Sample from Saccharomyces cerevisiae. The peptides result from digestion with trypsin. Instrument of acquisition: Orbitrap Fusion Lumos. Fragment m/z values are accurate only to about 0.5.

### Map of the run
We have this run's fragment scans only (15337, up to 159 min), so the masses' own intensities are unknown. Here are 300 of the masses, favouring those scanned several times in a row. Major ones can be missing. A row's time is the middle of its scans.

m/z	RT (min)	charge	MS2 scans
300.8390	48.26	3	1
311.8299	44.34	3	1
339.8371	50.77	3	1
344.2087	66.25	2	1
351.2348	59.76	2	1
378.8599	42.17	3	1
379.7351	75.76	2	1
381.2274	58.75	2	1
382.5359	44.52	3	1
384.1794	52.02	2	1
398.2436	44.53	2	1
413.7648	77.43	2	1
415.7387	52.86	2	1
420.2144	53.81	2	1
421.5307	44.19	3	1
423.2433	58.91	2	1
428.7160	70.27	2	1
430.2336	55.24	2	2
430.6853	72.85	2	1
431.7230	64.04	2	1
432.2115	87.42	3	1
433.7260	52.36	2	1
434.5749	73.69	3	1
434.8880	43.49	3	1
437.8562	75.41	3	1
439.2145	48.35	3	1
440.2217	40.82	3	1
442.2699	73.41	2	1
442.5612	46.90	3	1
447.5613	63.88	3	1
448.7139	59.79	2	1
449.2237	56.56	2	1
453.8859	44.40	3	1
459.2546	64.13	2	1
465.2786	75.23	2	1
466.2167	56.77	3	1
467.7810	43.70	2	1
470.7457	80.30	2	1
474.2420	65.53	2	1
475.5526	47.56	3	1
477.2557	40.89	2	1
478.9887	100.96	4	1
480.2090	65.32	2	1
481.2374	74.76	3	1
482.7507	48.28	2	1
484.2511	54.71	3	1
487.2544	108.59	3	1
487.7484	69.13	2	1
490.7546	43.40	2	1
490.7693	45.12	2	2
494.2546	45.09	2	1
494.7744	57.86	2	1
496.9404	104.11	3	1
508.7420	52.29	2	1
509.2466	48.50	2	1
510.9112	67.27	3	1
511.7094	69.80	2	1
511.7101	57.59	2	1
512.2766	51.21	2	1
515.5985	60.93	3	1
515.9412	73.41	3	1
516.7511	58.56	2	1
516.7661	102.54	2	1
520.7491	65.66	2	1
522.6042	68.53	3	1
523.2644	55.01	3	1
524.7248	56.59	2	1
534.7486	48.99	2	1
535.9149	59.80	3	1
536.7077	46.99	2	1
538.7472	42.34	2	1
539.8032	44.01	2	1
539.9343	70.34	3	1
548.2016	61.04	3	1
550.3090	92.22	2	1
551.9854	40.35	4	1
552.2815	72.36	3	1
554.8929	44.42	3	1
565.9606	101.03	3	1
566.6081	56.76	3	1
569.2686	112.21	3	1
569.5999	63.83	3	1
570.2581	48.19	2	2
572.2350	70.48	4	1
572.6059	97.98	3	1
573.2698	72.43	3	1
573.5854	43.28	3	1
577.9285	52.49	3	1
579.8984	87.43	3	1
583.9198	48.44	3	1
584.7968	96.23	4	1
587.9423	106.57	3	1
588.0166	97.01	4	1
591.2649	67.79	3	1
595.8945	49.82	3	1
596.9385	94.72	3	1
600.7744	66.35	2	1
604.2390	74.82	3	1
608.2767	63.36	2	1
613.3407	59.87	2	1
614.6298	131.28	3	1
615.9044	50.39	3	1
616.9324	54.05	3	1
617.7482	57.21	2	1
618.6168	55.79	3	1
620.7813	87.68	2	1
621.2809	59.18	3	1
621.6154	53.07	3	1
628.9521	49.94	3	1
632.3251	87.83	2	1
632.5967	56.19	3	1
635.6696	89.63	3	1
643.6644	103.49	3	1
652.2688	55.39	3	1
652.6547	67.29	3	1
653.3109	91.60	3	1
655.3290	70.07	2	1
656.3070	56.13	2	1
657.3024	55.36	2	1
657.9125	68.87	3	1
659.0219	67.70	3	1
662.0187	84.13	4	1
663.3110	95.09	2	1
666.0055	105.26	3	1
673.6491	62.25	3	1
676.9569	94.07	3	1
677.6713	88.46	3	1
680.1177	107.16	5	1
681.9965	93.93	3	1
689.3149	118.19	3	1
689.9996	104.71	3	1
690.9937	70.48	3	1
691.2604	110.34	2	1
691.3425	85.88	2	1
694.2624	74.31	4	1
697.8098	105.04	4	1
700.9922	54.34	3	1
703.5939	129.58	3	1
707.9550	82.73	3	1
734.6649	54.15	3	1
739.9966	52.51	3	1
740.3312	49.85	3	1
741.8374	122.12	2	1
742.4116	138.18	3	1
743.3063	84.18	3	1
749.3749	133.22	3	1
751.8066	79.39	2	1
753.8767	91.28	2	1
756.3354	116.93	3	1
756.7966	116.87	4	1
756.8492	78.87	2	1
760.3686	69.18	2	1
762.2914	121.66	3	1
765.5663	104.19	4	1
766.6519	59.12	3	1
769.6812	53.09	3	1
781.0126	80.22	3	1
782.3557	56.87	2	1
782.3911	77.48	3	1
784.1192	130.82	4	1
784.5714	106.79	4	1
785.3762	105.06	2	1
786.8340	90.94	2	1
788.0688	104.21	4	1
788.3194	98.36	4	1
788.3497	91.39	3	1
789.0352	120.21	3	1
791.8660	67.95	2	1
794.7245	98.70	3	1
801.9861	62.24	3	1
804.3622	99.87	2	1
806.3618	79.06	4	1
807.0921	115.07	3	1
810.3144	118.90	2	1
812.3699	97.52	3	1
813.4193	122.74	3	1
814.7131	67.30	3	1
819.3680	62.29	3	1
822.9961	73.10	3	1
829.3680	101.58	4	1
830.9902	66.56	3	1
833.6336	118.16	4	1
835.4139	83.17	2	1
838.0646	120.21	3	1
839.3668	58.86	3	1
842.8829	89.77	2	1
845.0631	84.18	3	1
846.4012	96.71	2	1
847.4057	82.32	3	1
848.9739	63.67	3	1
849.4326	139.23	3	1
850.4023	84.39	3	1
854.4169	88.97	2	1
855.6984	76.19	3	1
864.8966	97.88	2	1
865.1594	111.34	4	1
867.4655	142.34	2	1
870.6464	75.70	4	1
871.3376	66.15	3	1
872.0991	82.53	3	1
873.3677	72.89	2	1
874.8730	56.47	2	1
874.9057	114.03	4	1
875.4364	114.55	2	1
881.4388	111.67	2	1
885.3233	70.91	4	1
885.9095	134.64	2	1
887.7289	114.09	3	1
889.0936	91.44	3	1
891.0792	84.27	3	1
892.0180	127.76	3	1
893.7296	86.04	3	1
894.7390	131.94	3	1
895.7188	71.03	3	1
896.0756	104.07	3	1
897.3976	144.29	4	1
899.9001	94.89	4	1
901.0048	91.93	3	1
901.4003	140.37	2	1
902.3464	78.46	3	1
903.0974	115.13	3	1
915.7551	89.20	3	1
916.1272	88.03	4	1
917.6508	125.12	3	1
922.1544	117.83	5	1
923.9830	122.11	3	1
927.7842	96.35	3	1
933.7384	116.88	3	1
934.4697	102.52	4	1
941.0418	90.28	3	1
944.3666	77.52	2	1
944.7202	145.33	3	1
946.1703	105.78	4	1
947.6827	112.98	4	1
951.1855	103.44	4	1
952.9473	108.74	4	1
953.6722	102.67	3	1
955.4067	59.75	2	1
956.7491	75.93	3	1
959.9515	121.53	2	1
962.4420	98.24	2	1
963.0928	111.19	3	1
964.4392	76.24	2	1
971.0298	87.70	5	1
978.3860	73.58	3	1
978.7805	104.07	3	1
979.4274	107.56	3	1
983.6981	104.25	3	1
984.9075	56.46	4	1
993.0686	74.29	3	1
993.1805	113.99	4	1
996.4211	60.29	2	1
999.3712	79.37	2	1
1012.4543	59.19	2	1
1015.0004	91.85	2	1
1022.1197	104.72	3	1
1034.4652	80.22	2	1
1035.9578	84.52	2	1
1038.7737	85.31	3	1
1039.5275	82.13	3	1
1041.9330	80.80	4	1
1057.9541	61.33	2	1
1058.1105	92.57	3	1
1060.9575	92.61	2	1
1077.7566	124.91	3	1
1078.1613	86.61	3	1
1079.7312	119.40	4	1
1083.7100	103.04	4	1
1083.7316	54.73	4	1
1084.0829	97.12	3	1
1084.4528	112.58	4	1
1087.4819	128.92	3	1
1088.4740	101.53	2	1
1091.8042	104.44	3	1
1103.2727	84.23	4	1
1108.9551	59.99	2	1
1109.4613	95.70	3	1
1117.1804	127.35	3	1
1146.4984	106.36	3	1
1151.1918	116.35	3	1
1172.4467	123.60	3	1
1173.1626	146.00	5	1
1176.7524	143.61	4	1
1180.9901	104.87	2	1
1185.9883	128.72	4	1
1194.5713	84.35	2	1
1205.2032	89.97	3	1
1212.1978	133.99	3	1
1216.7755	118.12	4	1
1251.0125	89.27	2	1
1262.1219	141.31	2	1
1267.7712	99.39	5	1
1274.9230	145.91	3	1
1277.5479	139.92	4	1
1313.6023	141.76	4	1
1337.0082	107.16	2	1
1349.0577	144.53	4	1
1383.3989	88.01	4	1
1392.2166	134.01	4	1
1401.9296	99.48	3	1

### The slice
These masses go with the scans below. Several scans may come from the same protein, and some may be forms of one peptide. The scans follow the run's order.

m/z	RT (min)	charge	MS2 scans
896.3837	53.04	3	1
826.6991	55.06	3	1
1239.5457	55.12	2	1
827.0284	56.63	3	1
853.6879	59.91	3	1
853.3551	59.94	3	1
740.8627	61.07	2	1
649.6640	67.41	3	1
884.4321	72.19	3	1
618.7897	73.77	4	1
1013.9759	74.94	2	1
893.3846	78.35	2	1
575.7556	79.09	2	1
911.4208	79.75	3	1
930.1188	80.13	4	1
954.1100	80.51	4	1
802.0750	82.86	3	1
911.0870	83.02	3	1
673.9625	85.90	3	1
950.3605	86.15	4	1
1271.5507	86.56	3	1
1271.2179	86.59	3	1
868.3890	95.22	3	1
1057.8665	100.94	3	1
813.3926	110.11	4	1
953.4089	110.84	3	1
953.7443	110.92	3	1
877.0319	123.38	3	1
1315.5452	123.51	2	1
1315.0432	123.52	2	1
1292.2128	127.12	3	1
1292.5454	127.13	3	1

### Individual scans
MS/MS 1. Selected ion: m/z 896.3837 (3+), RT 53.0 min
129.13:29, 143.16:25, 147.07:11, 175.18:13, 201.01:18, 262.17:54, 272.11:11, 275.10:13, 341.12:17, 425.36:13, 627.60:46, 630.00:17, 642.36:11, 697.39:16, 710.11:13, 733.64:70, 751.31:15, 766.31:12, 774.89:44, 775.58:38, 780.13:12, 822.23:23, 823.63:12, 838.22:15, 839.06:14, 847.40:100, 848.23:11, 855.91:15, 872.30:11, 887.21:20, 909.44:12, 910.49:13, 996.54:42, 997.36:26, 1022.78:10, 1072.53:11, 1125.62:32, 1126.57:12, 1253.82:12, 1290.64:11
Interpreted peaks:
- y1-H2O, 129.13
- b2, 143.16
- y1, 147.07
- b3, 272.11
- y2, 275.10
- y7-H2O, 642.36
- b7 or y14^2, 710.11
- y15-H2O^2, 751.31
- b9, 838.22
- y9-NH3, 872.30
- b10, 909.44
First choice: AAEAGET(ph)GAATSATEGDNNN(deam)NAAAGDKK [30%] or AAEAGET(ph)GAATSATEGDNNNN(deam)AAAGDKK [25%] or AAEAGET(ph)GAATSATEGDN(deam)NNNAAAGDKK [10%] or AAEAGET(ph)GAATSATEGDNN(deam)NNAAAGDKK [10%] or something unlisted [25%]

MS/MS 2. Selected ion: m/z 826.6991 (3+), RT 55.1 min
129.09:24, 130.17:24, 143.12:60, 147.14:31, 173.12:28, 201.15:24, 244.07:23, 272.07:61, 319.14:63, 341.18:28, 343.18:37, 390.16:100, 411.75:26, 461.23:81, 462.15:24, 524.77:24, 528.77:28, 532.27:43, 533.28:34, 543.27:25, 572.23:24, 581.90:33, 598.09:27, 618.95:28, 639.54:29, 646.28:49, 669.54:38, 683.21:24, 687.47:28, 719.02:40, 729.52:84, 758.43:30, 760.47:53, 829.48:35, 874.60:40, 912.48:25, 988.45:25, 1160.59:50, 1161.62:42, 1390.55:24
Interpreted peaks:
- y1-H2O, 129.09
- b2, 143.12
- y1, 147.14
- a3 or y2-H2O, 244.07
- b3, 272.07
- y3, 319.14
- b4, 343.18
- y4, 390.16
- y5, 461.23
- y5 M+1, 462.15
- y6, 532.27
- y7, 646.28
- b8 or y14-NH3^2, 687.47
- b9, 758.43
- y8, 760.47
- b10, 829.48
- y9, 874.60
- b11-H2O, 912.48
- y10, 988.45
- y12, 1160.59
- y12 M+1, 1161.62
- y14, 1390.55
First choice: AAEAGETGAATSATEGDNNNNAAAGDK [99%]

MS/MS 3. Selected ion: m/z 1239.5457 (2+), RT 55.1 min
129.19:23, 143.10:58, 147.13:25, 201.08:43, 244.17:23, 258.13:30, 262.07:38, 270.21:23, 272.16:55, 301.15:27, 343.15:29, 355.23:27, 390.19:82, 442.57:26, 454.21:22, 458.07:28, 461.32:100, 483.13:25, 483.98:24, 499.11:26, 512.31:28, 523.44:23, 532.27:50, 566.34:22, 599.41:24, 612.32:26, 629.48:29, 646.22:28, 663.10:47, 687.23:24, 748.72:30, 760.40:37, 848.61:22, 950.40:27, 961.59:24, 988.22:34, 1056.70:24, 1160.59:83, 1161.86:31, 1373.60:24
Same neutral mass as scan 2, in a different charge state and at about the same time. Shared peaks include scan 2's b4, y1, y4, y5, y6, y7, y8 and y12.
Interpreted peaks:
- y1-H2O, 129.19
- b2, 143.10
- y1, 147.13
- a3 or y2-H2O, 244.17
- y2, 262.07
- b3, 272.16
- y3-H2O, 301.15
- b4, 343.15
- y4, 390.19
- y5, 461.32
- y6, 532.27
- b7-H2O, 612.32
- y7, 646.22
- b8, 687.23
- y8, 760.40
- y12, 1160.59
- y14-NH3, 1373.60
First choice: AAEAGETGAATSATEGDNNNNAAAGDK [99%]

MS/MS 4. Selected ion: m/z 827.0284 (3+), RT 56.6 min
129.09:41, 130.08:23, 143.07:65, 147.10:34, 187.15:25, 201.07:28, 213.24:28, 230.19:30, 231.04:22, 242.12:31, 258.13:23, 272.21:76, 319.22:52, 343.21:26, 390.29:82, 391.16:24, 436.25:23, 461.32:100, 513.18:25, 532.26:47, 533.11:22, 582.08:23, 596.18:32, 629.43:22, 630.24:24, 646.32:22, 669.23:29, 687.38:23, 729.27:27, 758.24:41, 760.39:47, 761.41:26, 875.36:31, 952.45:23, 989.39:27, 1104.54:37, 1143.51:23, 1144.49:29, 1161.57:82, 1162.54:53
Compared with scan 3, the neutral mass is about 0.99 Da heavier. Shared peaks include scan 3's b4, b8, y1, y4, y5, y6, y7 and y8.
Interpreted peaks:
- y1-H2O, 129.09
- b2, 143.07
- y1, 147.10
- b3, 272.21
- y3, 319.22
- b4, 343.21
- y4, 390.29
- y4 M+1, 391.16
- y5, 461.32
- y6, 532.26
- y6 M+1, 533.11
- b7, 630.24
- y7, 646.32
- b8-H2O, 669.23
- b8, 687.38
- b9, 758.24
- y8, 760.39
- y8 M+1, 761.41
- y9, 875.36
- y10, 989.39
- y11, 1104.54
- y12-H2O, 1143.51
- y12-NH3, 1144.49
- y12, 1161.57
- y12 M+1, 1162.54
First choice: AAEAGETGAATSATEGDNN(deam)NNAAAGDK [50%] or AAEAGETGAATSATEGDNNN(deam)NAAAGDK [35%] or AAEAGETGAATSATEGDNNNN(deam)AAAGDK [5%] or AAEAGETGAATSATEGDN(deam)NNNAAAGDK [5%]
The site of the modification is ambiguous.

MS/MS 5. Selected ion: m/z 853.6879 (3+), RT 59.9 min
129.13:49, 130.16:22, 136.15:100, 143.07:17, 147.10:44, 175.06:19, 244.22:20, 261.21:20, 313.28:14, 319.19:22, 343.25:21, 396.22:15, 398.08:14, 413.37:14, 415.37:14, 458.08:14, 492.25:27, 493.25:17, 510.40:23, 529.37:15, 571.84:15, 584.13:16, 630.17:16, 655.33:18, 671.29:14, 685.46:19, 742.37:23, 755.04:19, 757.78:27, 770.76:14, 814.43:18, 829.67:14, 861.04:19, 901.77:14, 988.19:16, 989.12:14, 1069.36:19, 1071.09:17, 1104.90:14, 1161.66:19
Interpreted peaks:
- y1-H2O, 129.13
- b2, 143.07
- y1, 147.10
- y3, 319.19
- b4, 343.25
- b10^2, 415.37
- b7, 630.17
- y8-H2O, 742.37
First choice: AAEAGETGAATSAT(ph)EGDNNNNAAAGDK with an M+1 precursor [30%] or AAEAGETGAATS(ph)ATEGDNNNNAAAGDK with an M+1 precursor [25%] or AAEAGETGAAT(ph)SATEGDNNNNAAAGDK with an M+1 precursor [15%] or AAEAGET(ph)GAATSATEGDNNNNAAAGDK with an M+1 precursor [5%] or something unlisted [25%]
The site of the modification is ambiguous.

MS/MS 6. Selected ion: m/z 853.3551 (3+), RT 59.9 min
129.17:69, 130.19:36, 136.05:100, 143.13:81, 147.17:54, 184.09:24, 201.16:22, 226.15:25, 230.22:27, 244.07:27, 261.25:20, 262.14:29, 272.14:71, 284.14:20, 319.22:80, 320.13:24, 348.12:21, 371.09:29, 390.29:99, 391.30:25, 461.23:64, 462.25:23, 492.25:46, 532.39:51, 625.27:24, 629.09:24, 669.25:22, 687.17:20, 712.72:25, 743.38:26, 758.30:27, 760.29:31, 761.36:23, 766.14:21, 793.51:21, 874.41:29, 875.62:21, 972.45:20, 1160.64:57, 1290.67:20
Relative to scan 3, this peptide measures about 79.97 Da heavier. The peaks in common include scan 3's b3, y1, y2, y4, y5, y6, y8 and y12.
Interpreted peaks:
- y1-H2O, 129.17
- b2, 143.13
- y1, 147.17
- a3 or y2-H2O, 244.07
- y2, 262.14
- b3, 272.14
- y3, 319.22
- y4, 390.29
- y4 M+1, 391.30
- y5, 461.23
- y5 M+1, 462.25
- y6, 532.39
- b8-H2O, 669.25
- y8-NH3, 743.38
- b9, 758.30
- y8, 760.29
- y16-H3PO4^2, 766.14
- y9, 874.41
- y12, 1160.64
First choice: AAEAGETGAATS(ph)ATEGDNNNNAAAGDK [50%] or AAEAGETGAAT(ph)SATEGDNNNNAAAGDK [20%] or AAEAGETGAATSAT(ph)EGDNNNNAAAGDK [20%]
The site of the modification is ambiguous.

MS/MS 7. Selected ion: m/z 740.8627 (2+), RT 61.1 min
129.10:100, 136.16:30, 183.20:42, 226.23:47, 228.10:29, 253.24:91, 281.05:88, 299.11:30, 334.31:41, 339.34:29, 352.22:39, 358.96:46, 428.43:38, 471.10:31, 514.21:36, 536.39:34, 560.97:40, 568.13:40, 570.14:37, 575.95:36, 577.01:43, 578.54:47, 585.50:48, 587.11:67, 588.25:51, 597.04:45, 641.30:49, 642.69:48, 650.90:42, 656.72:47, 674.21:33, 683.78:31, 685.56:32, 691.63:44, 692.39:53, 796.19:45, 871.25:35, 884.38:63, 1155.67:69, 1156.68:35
Interpreted peaks: none
First choice: no confident match

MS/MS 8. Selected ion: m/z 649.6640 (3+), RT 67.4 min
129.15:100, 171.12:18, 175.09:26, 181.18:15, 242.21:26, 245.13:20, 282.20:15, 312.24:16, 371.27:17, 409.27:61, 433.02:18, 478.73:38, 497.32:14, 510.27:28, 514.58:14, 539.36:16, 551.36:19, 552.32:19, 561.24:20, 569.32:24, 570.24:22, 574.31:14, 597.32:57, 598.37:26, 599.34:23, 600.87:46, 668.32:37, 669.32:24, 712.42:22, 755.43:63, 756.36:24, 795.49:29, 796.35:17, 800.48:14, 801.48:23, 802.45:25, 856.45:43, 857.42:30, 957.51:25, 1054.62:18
Interpreted peaks:
- y1, 175.09
- b2, 242.21
- y2, 312.24
- b3, 371.27
- y3, 409.27
- b9-H3PO4^2, 497.32
- y4, 510.27
- y11-H3PO4^2 or y15^3, 569.32
- y5, 597.32
- y5 M+1, 598.37
- y6, 668.32
- b6, 712.42
- y7, 755.43
- y7 M+1, 756.36
- b7-H3PO4, 795.49
- b7-H3PO4 M+1, 796.35
- y8, 856.45
- y8 M+1, 857.42
- y9, 957.51
- y10, 1054.62
First choice: LKEEVLT(ph)PTTSASTPHR [95%]

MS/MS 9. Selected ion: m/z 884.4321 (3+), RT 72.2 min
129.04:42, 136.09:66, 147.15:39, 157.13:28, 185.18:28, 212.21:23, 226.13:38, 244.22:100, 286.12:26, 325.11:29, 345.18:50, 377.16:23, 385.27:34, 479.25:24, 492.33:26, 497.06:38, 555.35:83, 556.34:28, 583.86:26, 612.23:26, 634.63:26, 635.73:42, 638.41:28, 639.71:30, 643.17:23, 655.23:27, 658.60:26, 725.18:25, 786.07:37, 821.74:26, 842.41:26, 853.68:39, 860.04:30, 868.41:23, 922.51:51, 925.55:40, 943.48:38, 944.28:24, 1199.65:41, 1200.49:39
Interpreted peaks:
- b2^2 or y1-H2O, 129.04
- y1, 147.15
- y2-H2O, 226.13
- y2, 244.22
- y3, 345.18
- b3, 385.27
- y5, 555.35
- y5 M+1, 556.34
- b12-H2O^2, 583.86
- y6-H3PO4, 638.41
- b13^2, 643.17
- b8, 842.41
- y8, 922.51
- b9, 943.48
- b9 M+1, 944.28
First choice: KQQPTGDSTPSGTATNSAVST(ph)PLTPK [85%] or KQQPTGDSTPSGTATNSAVS(ph)TPLTPK [10%]
The site of the modification is ambiguous.

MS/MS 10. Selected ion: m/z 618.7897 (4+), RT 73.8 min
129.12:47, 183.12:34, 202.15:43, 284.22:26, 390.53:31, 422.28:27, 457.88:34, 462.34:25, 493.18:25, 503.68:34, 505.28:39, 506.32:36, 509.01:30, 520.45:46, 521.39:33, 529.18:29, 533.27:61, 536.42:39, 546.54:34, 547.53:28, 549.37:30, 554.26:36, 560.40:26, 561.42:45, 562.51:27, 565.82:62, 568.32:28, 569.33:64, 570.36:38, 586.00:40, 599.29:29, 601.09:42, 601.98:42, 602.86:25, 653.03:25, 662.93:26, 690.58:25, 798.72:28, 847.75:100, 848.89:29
Interpreted peaks: none
First choice: unassigned

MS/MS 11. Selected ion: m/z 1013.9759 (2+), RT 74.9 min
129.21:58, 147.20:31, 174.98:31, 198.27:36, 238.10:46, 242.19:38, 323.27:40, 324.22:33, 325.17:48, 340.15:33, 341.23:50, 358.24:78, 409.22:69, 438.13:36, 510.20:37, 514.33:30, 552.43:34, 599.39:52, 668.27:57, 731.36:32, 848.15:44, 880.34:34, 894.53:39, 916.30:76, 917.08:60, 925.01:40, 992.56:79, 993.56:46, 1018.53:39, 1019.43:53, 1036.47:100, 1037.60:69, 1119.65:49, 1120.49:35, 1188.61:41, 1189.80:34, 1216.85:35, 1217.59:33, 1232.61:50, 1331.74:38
Interpreted peaks:
- y1, 174.98
- b2, 242.19
- y3, 409.22
- y4, 510.20
- b5, 599.39
- y6, 668.27
- y10-H3PO4, 1036.47
- y10-H3PO4 M+1, 1037.60
- y11-H3PO4, 1217.59
First choice: LKEEVLT(ph)PTTS(ph)ASTPHR [30%] or LKEEVLT(ph)PTTSAS(ph)TPHR [25%] or LKEEVLT(ph)PTTSAST(ph)PHR [15%] or something unlisted [30%]
The site of the modification is ambiguous.

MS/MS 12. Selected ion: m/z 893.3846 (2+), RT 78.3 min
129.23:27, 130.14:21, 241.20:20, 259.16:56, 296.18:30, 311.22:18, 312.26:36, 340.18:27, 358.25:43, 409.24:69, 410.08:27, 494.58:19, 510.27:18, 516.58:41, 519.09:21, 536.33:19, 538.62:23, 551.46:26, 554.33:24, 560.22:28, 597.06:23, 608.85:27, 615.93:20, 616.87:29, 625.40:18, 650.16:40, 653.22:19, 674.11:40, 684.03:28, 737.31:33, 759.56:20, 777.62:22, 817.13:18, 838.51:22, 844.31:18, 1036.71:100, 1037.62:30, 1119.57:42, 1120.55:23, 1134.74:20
Interpreted peaks:
- b2-H2O, 241.20
- b2, 259.16
- y2, 312.26
- b3-H2O, 340.18
- b3, 358.25
- y3, 409.24
- y3 M+1, 410.08
- y4, 510.27
- y10-H3PO4^2 or y9^2, 519.09
- b5-H3PO4, 554.33
- y7-H3PO4, 737.31
- y8-H3PO4, 838.51
- p-H3PO4^2, 844.31
- y10-H3PO4, 1036.71
- y10, 1134.74
First choice: EEVLT(ph)PTTSAS(ph)TPHR [45%] or EEVLT(ph)PTTS(ph)ASTPHR [30%] or EEVLT(ph)PTT(ph)SASTPHR [10%] or EEVLT(ph)PTTSAST(ph)PHR [5%]
The site of the modification is ambiguous.

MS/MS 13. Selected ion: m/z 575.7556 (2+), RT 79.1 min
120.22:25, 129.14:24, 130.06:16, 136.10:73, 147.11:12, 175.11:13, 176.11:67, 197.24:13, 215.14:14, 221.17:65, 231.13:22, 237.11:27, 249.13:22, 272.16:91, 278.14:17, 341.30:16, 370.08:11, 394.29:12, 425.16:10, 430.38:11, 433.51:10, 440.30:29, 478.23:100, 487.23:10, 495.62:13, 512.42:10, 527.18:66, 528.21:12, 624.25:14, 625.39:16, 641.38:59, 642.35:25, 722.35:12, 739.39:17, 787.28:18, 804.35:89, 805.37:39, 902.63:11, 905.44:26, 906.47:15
Interpreted peaks:
- immonium Y, 136.10
- y1, 175.11
- a2, 221.17
- b2-H2O, 231.13
- b2, 249.13
- y2, 272.16
- y3-H3PO4, 341.30
- b3-H2O, 394.29
- y4-H3PO4, 440.30
- p-H3PO4^2, 527.18
- y5, 625.39
- y6-H3PO4, 641.38
- y6-H3PO4 M+1, 642.35
- y6-NH3, 722.35
- y6, 739.39
- y7-H3PO4, 804.35
- y7-H3PO4 M+1, 805.37
- y7, 902.63
- y8-H3PO4, 905.44
- y8-H3PO4 M+1, 906.47
First choice: FTYNSVS(ph)PR [95%]

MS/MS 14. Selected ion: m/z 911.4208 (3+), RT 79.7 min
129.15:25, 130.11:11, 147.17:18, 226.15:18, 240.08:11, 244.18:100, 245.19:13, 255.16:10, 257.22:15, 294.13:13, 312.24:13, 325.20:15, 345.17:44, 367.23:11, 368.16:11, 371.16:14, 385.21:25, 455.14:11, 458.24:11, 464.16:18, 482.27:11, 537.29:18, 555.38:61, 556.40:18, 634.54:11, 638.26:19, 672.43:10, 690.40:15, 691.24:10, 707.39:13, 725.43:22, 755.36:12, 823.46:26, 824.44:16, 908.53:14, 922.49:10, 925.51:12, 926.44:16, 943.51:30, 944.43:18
Interpreted peaks:
- y1-H2O or b2^2, 129.15
- y1, 147.17
- y2-H2O, 226.15
- y2, 244.18
- b2, 257.22
- y3, 345.17
- b3-H2O, 367.23
- b3, 385.21
- y4, 458.24
- b4, 482.27
- y5, 555.38
- y5 M+1, 556.40
- b13-H3PO4^2, 634.54
- y7-H3PO4, 725.43
- b7, 755.36
- y7, 823.46
- y8, 922.49
- b9-H2O, 925.51
- b9-NH3, 926.44
- b9, 943.51
- b9 M+1, 944.43
First choice: KQQPTGDSTPS(ph)GTATNSAVST(ph)PLTPK with an M+1 precursor [25%] or KQQPTGDSTPSGTAT(ph)NSAVST(ph)PLTPK with an M+1 precursor [25%] or KQQPTGDSTPSGT(ph)ATNSAVST(ph)PLTPK with an M+1 precursor [20%] or KQQPTGDSTPSGTATNS(ph)AVST(ph)PLTPK with an M+1 precursor [5%] or something unlisted [25%]
The site of the modification is ambiguous.

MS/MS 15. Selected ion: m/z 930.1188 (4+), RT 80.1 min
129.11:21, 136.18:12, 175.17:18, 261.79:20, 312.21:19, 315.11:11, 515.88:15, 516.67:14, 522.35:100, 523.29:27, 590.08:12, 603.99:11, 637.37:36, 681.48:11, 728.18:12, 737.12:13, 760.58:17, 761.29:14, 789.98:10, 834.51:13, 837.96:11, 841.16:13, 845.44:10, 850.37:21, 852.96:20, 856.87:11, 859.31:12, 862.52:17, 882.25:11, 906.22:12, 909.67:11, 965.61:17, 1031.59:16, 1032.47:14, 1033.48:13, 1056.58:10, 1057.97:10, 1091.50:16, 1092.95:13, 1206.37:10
Interpreted peaks:
- y1, 175.17
- y4^2, 261.79
- y2, 312.21
- b4-H2O, 315.11
- y4, 522.35
- y4 M+1, 523.29
- y5, 637.37
- b8-H2O or b15-H3PO4^2, 761.29
- y7 or b16-H2O^2, 850.37
- b16^2, 859.31
- y8, 965.61
First choice: SGSTTDDDKGS(ph)DKEDVMGDGSNDDDEDNVDPLHR [20%] or S(ph)GSTTDDDKGSDKEDVMGDGSNDDDEDNVDPLHR [20%] or SGS(ph)TTDDDKGSDKEDVMGDGSNDDDEDNVDPLHR [20%] or SGSTT(ph)DDDKGSDKEDVMGDGSNDDDEDNVDPLHR [15%] or something unlisted [25%]
The site of the modification is ambiguous.

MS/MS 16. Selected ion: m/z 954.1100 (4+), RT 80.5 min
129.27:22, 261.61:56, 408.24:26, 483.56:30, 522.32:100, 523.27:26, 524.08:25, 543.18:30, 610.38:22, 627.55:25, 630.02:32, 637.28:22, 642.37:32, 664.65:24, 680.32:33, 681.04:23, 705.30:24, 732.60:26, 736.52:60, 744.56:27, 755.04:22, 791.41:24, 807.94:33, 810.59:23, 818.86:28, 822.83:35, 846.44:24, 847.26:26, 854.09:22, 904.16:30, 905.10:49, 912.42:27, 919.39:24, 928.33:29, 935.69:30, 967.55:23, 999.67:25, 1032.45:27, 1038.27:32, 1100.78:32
Interpreted peaks:
- y4^2, 261.61
- y3-NH3, 408.24
- y8^2, 483.56
- y4, 522.32
- y4 M+1, 523.27
- y5, 637.28
- y6, 736.52
- b16-H3PO4^2, 810.59
- b18-H3PO4^2, 912.42
- y29^3, 1100.78
First choice: S(ph)GSTTDDDKGSDKEDVM(ox)GDGS(ph)NDDDEDNVDPLHR [10%] or S(ph)GSTTDDDKGS(ph)DKEDVM(ox)GDGSNDDDEDNVDPLHR [10%] or SGS(ph)TTDDDKGSDKEDVM(ox)GDGS(ph)NDDDEDNVDPLHR [10%] or SGS(ph)TTDDDKGS(ph)DKEDVM(ox)GDGSNDDDEDNVDPLHR [5%] or something unlisted [65%]
The site of the modification is ambiguous.

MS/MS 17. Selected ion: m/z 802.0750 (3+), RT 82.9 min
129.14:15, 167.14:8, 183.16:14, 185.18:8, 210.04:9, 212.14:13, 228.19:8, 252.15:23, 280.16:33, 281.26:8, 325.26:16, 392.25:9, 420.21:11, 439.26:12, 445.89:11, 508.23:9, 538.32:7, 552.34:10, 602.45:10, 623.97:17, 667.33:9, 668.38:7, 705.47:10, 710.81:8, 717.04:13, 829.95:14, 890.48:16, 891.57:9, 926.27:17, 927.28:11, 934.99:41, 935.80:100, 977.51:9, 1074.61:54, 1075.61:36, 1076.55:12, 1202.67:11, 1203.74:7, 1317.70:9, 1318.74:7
Interpreted peaks:
- b4^2, 212.14
- b3-H3PO4, 228.19
- b4-H3PO4 or b7-H3PO4^2, 325.26
- y9^2, 445.89
- a5, 508.23
- y18^3, 623.97
- b13-H2O^2, 705.47
- y9, 890.48
- y9 M+1, 891.57
- y18-H2O^2, 926.27
- y18^2, 934.99
- y10, 977.51
- y11, 1074.61
- y11 M+1, 1075.61
- y12 or b11, 1202.67
- y13, 1317.70
- y13 M+1, 1318.74
First choice: GTS(ph)PIPNLNIDKPSPSASSASKR [75%] or GT(ph)SPIPNLNIDKPSPSASSASKR [15%]
The site of the modification is ambiguous.

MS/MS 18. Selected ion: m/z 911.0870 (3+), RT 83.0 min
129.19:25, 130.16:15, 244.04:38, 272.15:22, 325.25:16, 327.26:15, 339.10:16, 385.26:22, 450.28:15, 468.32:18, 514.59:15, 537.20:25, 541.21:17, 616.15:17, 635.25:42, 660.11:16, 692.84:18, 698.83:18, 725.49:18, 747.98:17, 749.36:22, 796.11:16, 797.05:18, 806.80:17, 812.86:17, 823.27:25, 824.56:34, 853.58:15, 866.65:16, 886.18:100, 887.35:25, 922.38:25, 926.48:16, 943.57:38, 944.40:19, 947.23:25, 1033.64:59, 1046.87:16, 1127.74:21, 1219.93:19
Interpreted peaks:
- b2^2 or y1-H2O, 129.19
- y2, 244.04
- y3-H3PO4, 327.26
- b3, 385.26
- y5-H3PO4, 537.20
- y5, 635.25
- y14-H3PO4^2 or y7-H3PO4, 725.49
- y7, 823.27
- y8-H3PO4, 824.56
- y17-H2O^2 or y17-NH3^2, 886.18
- y8, 922.38
- b9-NH3, 926.48
- b9, 943.57
- b9 M+1, 944.40
- y20^2, 1046.87
First choice: KQQPTGDSTPSGTAT(ph)NSAVSTPLT(ph)PK [25%] or KQQPTGDSTPSGTATNS(ph)AVSTPLT(ph)PK [25%] or KQQPTGDSTPS(ph)GTATNSAVSTPLT(ph)PK [20%] or KQQPTGDSTPSGT(ph)ATNSAVSTPLT(ph)PK [15%] or something unlisted [15%]
The site of the modification is ambiguous.

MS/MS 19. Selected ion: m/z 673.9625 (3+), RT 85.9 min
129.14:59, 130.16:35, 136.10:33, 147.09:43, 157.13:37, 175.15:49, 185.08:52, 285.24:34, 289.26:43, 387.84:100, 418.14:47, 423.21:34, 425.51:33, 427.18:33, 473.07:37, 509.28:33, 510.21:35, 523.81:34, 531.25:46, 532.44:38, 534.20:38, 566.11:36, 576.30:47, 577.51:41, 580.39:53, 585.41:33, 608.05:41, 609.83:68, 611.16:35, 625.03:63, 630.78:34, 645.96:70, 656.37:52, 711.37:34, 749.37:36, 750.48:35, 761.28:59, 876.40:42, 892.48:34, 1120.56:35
Interpreted peaks:
- immonium Y, 136.10
- y1-H2O, 157.13
- y1, 175.15
- y2, 289.26
- y3, 418.14
- b9-H3PO4^2, 523.81
- y4, 531.25
- y6, 761.28
- y7, 876.40
- y9, 1120.56
First choice: KLS(ph)QYSIDEDDDIENR [50%] or KLSQYS(ph)IDEDDDIENR [35%] or KLSQY(ph)SIDEDDDIENR [15%]
The site of the modification is ambiguous.

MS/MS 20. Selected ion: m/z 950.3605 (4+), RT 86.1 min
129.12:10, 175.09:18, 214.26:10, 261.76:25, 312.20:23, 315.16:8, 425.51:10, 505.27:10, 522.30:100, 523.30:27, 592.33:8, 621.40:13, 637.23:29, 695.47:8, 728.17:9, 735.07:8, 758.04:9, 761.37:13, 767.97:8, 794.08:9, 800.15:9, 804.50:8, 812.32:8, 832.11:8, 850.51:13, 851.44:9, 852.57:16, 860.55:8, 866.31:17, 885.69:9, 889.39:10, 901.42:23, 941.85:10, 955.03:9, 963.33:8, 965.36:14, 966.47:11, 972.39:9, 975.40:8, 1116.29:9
Interpreted peaks:
- y1, 175.09
- y4^2, 261.76
- y2, 312.20
- b4-H3PO4, 315.16
- y4-NH3, 505.27
- y4, 522.30
- y4 M+1, 523.30
- y5, 637.23
- y7, 850.51
- y7 M+1, 851.44
- b9-H3PO4 or y15^2, 889.39
- y8, 965.36
- y17^2, 975.40
First choice: SGS(ph)TTDDDKGSDKEDVMGDGS(ph)NDDDEDNVDPLHR with an M+1 precursor [25%] or S(ph)GSTTDDDKGSDKEDVMGDGS(ph)NDDDEDNVDPLHR with an M+1 precursor [20%] or SGSTTDDDKGS(ph)DKEDVMGDGS(ph)NDDDEDNVDPLHR with an M+1 precursor [15%] or SGSTT(ph)DDDKGSDKEDVMGDGS(ph)NDDDEDNVDPLHR with an M+1 precursor [10%] or something unlisted [30%]
The site of the modification is ambiguous.

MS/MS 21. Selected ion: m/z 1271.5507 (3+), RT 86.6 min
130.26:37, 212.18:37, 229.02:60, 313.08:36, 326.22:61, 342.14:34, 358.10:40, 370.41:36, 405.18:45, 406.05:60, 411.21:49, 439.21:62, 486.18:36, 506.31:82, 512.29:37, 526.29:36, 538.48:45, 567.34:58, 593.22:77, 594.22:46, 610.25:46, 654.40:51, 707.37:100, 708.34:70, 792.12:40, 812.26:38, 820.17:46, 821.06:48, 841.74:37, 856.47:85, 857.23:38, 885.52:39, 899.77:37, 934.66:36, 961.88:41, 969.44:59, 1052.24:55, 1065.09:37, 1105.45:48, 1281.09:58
Interpreted peaks:
- b2, 229.02
- b3, 358.10
- y4, 405.18
- y5, 506.31
- y6, 593.22
- y12^2, 610.25
- y7, 707.37
- y11, 1105.45
First choice: NNENESNAIT(ph)PNNIQQDNSVSNDNGNNINSTSNGK with an M+1 precursor [40%] or NNENESNAITPNNIQQDNSVS(ph)NDNGNNINSTSNGK with an M+1 precursor [25%] or NNENESNAITPNNIQQDNS(ph)VSNDNGNNINSTSNGK with an M+1 precursor [15%] or something unlisted [20%]
The site of the modification is ambiguous.

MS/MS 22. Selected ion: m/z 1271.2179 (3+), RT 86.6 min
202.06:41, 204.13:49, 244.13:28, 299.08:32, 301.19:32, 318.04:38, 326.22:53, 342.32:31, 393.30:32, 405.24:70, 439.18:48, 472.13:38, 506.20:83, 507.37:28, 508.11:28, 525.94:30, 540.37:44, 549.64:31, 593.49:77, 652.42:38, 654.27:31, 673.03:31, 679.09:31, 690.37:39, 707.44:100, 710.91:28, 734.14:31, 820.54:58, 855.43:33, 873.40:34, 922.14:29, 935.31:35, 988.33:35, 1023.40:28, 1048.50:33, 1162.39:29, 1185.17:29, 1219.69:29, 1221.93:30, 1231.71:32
Interpreted peaks:
- y2, 204.13
- y3, 318.04
- y4, 405.24
- b4, 472.13
- y5, 506.20
- y5 M+1, 507.37
- y6, 593.49
- y7, 707.44
- y8, 820.54
- b8, 873.40
- y10, 1048.50
- y12, 1219.69
First choice: NNENESNAIT(ph)PNNIQQDNSVSNDNGNNINSTSNGK [40%] or NNENESNAITPNNIQQDNSVS(ph)NDNGNNINSTSNGK [25%] or NNENESNAITPNNIQQDNS(ph)VSNDNGNNINSTSNGK [15%] or NNENES(ph)NAITPNNIQQDNSVSNDNGNNINSTSNGK [5%]
The site of the modification is ambiguous.

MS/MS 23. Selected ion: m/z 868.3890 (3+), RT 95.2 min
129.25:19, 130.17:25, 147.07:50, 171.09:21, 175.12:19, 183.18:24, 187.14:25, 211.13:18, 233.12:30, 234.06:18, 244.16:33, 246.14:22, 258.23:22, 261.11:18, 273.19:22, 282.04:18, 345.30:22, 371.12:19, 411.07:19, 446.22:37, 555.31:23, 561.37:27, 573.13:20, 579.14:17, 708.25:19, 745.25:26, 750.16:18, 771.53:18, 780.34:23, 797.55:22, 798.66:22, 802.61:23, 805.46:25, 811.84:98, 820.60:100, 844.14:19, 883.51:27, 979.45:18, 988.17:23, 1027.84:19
Interpreted peaks:
- y1, 147.07
- y2, 244.16
- y3, 345.30
- y5, 555.31
- b12^2, 579.14
- y16-H3PO4^2, 797.55
- y7-H3PO4, 805.46
First choice: QQPTGDSTPSGTATNSAVS(ph)T(ph)PLTPK [45%] or QQPTGDST(ph)PSGTATNSAVST(ph)PLTPK [5%] or something unlisted [50%]
The site of the modification is ambiguous.

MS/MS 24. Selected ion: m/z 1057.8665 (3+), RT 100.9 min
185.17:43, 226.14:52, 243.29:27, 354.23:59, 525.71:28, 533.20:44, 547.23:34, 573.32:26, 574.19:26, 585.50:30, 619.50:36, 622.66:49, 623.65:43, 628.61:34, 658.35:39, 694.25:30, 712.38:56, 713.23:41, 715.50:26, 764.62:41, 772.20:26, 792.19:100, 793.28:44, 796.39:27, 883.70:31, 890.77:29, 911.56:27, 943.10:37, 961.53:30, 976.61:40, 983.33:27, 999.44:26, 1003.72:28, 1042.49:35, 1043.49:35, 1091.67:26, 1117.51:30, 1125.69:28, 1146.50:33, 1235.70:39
Interpreted peaks:
- b2-H2O, 226.14
- b9^2, 533.20
- y5, 547.23
- y12-H3PO4^2, 619.50
- b6, 712.38
- y27^3 or b28-H3PO4^3, 976.61
- y21^2, 1117.51
- b11, 1235.70
First choice: RSSFAYPQQVAITTTPSSPNSS(ph)HVLLSSK with an M+1 precursor [15%] or RSSFAYPQQVAITTTPSS(ph)PNSSHVLLSSK with an M+1 precursor [10%] or RS(ph)SFAYPQQVAITTTPSSPNSSHVLLSSK with an M+1 precursor [10%] or RSSFAYPQQVAITTTPSSPNS(ph)SHVLLSSK with an M+1 precursor [5%] or something unlisted [60%]
The site of the modification is ambiguous.

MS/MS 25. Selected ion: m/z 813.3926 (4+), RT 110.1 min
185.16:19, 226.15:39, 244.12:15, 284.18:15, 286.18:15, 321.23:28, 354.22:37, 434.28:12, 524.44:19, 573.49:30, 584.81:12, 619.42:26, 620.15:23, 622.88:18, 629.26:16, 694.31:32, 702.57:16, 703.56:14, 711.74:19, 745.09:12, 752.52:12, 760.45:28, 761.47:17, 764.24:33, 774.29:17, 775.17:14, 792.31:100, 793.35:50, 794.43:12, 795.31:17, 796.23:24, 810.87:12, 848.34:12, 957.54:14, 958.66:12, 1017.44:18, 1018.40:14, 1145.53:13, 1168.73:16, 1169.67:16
Interpreted peaks:
- b2-H3PO4, 226.15
- y3, 321.23
- y4, 434.28
- b9-H3PO4^2, 524.44
- b9^2, 573.49
- y11^2, 584.81
- y12-H3PO4^2, 619.42
- b10^2, 622.88
- b5, 629.26
- b6-H3PO4, 694.31
- y14^2, 760.45
- b6-H2O, 774.29
- b6, 792.31
- b6 M+1, 793.35
- y15^2, 810.87
- y9, 957.54
- b8, 1017.44
- b8 M+1, 1018.40
- b9, 1145.53
- y11, 1168.73
First choice: RS(ph)SFAYPQQVAITTTPSS(ph)PNSSHVLLSSK [50%] or RSS(ph)FAYPQQVAITTTPSS(ph)PNSSHVLLSSK [40%]
The site of the modification is ambiguous.

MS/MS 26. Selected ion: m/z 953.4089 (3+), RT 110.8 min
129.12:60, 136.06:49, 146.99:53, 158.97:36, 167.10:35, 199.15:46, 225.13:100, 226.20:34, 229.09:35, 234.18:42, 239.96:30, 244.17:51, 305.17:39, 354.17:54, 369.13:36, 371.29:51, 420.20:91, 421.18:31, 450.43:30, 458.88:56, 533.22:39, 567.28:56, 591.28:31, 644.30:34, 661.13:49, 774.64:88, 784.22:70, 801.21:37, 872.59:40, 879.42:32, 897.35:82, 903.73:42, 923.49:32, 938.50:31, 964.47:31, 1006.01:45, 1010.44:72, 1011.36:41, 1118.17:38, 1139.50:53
Interpreted peaks:
- y1-H2O, 129.12
- immonium Y, 136.06
- y1, 146.99
- b2, 225.13
- y2, 234.18
- y3, 305.17
- b3, 354.17
- y4, 420.20
- y4 M+1, 421.18
- y5, 533.22
- b7, 784.22
- b8, 897.35
- b9, 1010.44
- b9 M+1, 1011.36
- b10, 1139.50
First choice: SHEGEEDLLEYS(ph)DNEQEIQIDASK [80%] or SHEGEEDLLEY(ph)SDNEQEIQIDASK [15%]
The site of the modification is ambiguous.

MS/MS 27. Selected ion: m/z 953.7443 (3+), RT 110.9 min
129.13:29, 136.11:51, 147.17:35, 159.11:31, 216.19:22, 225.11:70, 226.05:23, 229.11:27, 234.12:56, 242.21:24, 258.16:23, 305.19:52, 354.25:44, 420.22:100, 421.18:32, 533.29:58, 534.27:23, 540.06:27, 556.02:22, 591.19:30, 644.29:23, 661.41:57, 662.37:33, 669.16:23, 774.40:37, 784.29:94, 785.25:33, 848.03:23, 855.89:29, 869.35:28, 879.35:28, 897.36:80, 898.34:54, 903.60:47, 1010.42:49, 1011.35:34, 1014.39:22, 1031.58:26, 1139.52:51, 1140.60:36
Interpreted peaks:
- y1-H2O, 129.13
- immonium Y, 136.11
- y1, 147.17
- y2-H2O, 216.19
- b2, 225.11
- y2, 234.12
- y3, 305.19
- b3, 354.25
- y4, 420.22
- y4 M+1, 421.18
- y5, 533.29
- y5 M+1, 534.27
- b5, 540.06
- y6-NH3, 644.29
- y6, 661.41
- b6, 669.16
- y7, 774.40
- b7, 784.29
- b7 M+1, 785.25
- a8, 869.35
- b8-H2O, 879.35
- b8, 897.36
- b8 M+1, 898.34
- y8, 903.60
- b9, 1010.42
- b9 M+1, 1011.35
- y9, 1031.58
- b10, 1139.52
- b10 M+1, 1140.60
First choice: SHEGEEDLLEYS(ph)DNEQEIQIDASK with an M+1 precursor [85%] or SHEGEEDLLEY(ph)SDNEQEIQIDASK with an M+1 precursor [10%]
The site of the modification is ambiguous.

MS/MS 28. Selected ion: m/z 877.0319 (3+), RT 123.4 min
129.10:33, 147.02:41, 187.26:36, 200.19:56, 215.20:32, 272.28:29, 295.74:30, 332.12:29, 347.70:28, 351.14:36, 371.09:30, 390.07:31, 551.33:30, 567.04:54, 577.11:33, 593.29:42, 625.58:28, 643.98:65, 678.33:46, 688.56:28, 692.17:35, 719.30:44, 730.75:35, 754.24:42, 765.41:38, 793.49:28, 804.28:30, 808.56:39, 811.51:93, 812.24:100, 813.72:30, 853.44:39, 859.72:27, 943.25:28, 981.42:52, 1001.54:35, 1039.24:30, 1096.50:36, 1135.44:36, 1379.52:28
Interpreted peaks:
- a2, 187.26
- b2, 215.20
- y4, 390.07
- b6-H3PO4, 593.29
- b12-H3PO4^2, 625.58
- b7, 804.28
- b8-H3PO4, 853.44
- y10, 981.42
- y11, 1096.50
- b10, 1135.44
- y14, 1379.52
First choice: DVS(ph)PDPIFSPDPADDSSNTSDAGSR [60%] or DVSPDPIFS(ph)PDPADDSSNTSDAGSR [30%]
The site of the modification is ambiguous.

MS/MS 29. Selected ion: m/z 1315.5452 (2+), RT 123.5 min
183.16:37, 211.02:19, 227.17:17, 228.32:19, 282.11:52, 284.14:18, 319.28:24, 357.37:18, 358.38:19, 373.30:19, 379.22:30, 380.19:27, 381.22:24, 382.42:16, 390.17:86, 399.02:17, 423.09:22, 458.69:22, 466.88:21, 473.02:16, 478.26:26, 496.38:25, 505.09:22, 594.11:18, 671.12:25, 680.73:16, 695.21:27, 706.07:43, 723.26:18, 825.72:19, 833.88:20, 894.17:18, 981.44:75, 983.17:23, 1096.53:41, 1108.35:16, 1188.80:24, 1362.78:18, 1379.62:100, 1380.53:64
Interpreted peaks:
- b3-H3PO4, 284.14
- y3, 319.28
- y4-NH3, 373.30
- y4, 390.17
- b5-H3PO4, 496.38
- y5, 505.09
- b5, 594.11
- y10, 981.44
- y11, 1096.53
- y14, 1379.62
- y14 M+1, 1380.53
First choice: DVS(ph)PDPIFSPDPADDSSNTSDAGSR with an M+1 precursor [75%] or DVSPDPIFS(ph)PDPADDSSNTSDAGSR with an M+1 precursor [15%]
The site of the modification is ambiguous.

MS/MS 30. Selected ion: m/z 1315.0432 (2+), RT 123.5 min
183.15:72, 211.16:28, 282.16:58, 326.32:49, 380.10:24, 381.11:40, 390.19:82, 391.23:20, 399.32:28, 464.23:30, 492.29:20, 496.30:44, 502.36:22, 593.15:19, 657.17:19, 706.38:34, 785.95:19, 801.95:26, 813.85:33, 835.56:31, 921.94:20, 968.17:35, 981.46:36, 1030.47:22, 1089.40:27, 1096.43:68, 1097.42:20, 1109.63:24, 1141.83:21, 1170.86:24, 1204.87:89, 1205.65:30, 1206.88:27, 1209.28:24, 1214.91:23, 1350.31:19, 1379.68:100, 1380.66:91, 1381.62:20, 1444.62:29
Interpreted peaks:
- b4-H3PO4, 381.11
- y4, 390.19
- y4 M+1, 391.23
- b5-H3PO4, 496.30
- b6-H3PO4, 593.15
- b7-H3PO4, 706.38
- y10, 981.46
- y11, 1096.43
- y11 M+1, 1097.42
- y14, 1379.68
- y14 M+1, 1380.66
First choice: DVS(ph)PDPIFSPDPADDSSNTSDAGSR [55%] or DVSPDPIFS(ph)PDPADDSSNTSDAGSR [35%]
The site of the modification is ambiguous.

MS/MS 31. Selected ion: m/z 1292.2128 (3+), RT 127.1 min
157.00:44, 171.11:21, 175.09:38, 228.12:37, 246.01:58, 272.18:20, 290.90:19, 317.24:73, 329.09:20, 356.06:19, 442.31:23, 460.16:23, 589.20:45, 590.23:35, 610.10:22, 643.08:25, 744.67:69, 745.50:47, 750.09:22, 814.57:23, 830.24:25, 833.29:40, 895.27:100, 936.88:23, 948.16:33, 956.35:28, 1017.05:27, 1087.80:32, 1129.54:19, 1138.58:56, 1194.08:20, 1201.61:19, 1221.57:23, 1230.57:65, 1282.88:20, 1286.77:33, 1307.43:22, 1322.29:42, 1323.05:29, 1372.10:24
Interpreted peaks:
- y1-H2O or b2-H2O, 157.00
- y1, 175.09
- b3-H2O, 228.12
- b3, 246.01
- y4, 460.16
- y5, 589.20
- y10^2, 610.10
- y7, 833.29
- y8, 948.16
- y18^2, 1017.05
- b22-H3PO4^2, 1087.80
- b23^2, 1194.08
- y24-H3PO4^2, 1322.29
First choice: SSAAASDNDSIDAIS(ph)DLEEDANDGLVDRDEDEGVER [80%] or SSAAASDNDS(ph)IDAISDLEEDANDGLVDRDEDEGVER [5%] or something unlisted [15%]
The site of the modification is ambiguous.

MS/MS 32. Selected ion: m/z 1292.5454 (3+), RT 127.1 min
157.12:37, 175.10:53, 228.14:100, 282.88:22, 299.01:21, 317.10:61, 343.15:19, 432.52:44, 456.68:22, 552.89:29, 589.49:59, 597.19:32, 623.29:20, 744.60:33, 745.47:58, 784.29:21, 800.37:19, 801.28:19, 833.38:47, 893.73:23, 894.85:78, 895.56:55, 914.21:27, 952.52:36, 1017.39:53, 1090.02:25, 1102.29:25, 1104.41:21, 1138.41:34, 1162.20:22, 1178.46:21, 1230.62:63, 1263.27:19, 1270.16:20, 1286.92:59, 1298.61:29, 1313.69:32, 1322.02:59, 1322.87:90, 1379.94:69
Interpreted peaks:
- y1-H2O or b2-H2O, 157.12
- y1 or b2, 175.10
- b3-H2O, 228.14
- b4, 317.10
- y9^2, 552.89
- y5, 589.49
- b9-H2O, 801.28
- y7, 833.38
- y16^2, 894.85
- y17^2, 952.52
- y18^2, 1017.39
- y9, 1104.41
- y20^2, 1138.41
- y35^3, 1263.27
- b25-H2O^2 or y22-H2O^2, 1270.16
- y24-H3PO4^2, 1322.02
First choice: SSAAASDNDSIDAIS(ph)DLEEDANDGLVDRDEDEGVER with an M+1 precursor [80%] or something unlisted [20%]

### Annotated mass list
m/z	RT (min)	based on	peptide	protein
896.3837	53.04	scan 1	AAEAGET(ph)GAATSATEGDNNN(deam)NAAAGDKK (only a guess)	SUB2, if the peptide is right
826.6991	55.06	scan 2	AAEAGETGAATSATEGDNNNNAAAGDK	SUB2
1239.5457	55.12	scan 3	AAEAGETGAATSATEGDNNNNAAAGDK	SUB2
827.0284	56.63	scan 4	AAEAGETGAATSATEGDNN(deam)NNAAAGDK (site uncertain)	SUB2
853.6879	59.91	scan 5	AAEAGETGAATSAT(ph)EGDNNNNAAAGDK with an M+1 precursor (only a guess)	SUB2, if the peptide is right
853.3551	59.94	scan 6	AAEAGETGAATS(ph)ATEGDNNNNAAAGDK (site uncertain)	SUB2
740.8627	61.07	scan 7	unassigned	-
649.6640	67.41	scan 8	LKEEVLT(ph)PTTSASTPHR	VNX1
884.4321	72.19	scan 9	KQQPTGDSTPSGTATNSAVST(ph)PLTPK (site uncertain)	CCR4
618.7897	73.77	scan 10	unassigned	-
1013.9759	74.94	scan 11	LKEEVLT(ph)PTTS(ph)ASTPHR (only a guess)	VNX1, if the peptide is right
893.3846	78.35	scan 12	EEVLT(ph)PTTSAS(ph)TPHR (site uncertain)	VNX1
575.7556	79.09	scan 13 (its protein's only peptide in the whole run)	FTYNSVS(ph)PR	RTC1 (rests on one peptide)
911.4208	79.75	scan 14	KQQPTGDSTPS(ph)GTATNSAVST(ph)PLTPK with an M+1 precursor (only a guess)	CCR4, if the peptide is right
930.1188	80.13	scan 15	SGSTTDDDKGS(ph)DKEDVMGDGSNDDDEDNVDPLHR (only a guess)	DOT6, if the peptide is right
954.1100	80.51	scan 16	S(ph)GSTTDDDKGSDKEDVM(ox)GDGS(ph)NDDDEDNVDPLHR (only a guess)	DOT6, if the peptide is right
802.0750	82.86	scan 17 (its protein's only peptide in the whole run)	GTS(ph)PIPNLNIDKPSPSASSASKR (site uncertain)	PPZ2 (rests on one peptide)
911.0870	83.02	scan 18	KQQPTGDSTPSGTAT(ph)NSAVSTPLT(ph)PK (site uncertain)	CCR4
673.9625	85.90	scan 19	KLS(ph)QYSIDEDDDIENR (site uncertain)	CCR4
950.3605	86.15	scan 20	SGS(ph)TTDDDKGSDKEDVMGDGS(ph)NDDDEDNVDPLHR with an M+1 precursor (only a guess)	DOT6, if the peptide is right
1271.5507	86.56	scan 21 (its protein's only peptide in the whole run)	NNENESNAIT(ph)PNNIQQDNSVSNDNGNNINSTSNGK with an M+1 precursor (only a guess)	RHO3, if the peptide is right (rests on one peptide)
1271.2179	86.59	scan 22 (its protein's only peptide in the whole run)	NNENESNAIT(ph)PNNIQQDNSVSNDNGNNINSTSNGK (site uncertain)	RHO3 (rests on one peptide)
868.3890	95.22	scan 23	QQPTGDSTPSGTATNSAVS(ph)T(ph)PLTPK (only a guess)	CCR4, if the peptide is right
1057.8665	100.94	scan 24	RSSFAYPQQVAITTTPSSPNSS(ph)HVLLSSK with an M+1 precursor (only a guess)	DOT6, if the peptide is right
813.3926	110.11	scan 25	RS(ph)SFAYPQQVAITTTPSS(ph)PNSSHVLLSSK (site uncertain)	DOT6
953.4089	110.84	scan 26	SHEGEEDLLEYS(ph)DNEQEIQIDASK (site uncertain)	SUB2
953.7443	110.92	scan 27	SHEGEEDLLEYS(ph)DNEQEIQIDASK with an M+1 precursor (site uncertain)	SUB2
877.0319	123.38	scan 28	DVS(ph)PDPIFSPDPADDSSNTSDAGSR (site uncertain)	DOT6
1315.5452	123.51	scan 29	DVS(ph)PDPIFSPDPADDSSNTSDAGSR with an M+1 precursor (site uncertain)	DOT6
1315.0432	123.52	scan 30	DVS(ph)PDPIFSPDPADDSSNTSDAGSR (site uncertain)	DOT6
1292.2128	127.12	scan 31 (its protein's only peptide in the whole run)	SSAAASDNDSIDAIS(ph)DLEEDANDGLVDRDEDEGVER (site uncertain)	NPA3 (rests on one peptide)
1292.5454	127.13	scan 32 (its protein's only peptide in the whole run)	SSAAASDNDSIDAIS(ph)DLEEDANDGLVDRDEDEGVER with an M+1 precursor (uncertain)	NPA3, if the peptide is right (rests on one peptide)

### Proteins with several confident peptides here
- Scans 2, 3, 4, 6, 26 and 27: 2 peptides of ATP-dependent RNA helicase SUB2 (SUB2, A6ZXP4). These scans cover residues 2-52 of its 446 residues. Scans 1 and 5 may belong here too.
- Scans 8 and 12: 2 peptides of Low affinity vacuolar monovalent cation/H(+) antiporter (VNX1, P42839). These scans cover residues 20-36 of its 908 residues. Scan 11 may belong here too.
- Scans 9, 18 and 19: 2 peptides of CCR4-Not complex 3'-5'-exoribonuclease subunit Ccr4 (CCR4, P31384). These scans cover residues 262-287 and 307-322 of its 837 residues. Scans 14 and 23 may belong here too.
- Scans 25, 28, 29 and 30: 2 peptides of Transcriptional regulatory protein DOT6 (DOT6, P40059). These scans cover residues 280-308 and 561-585 of its 670 residues. Scans 15, 16, 20 and 24 may belong here too.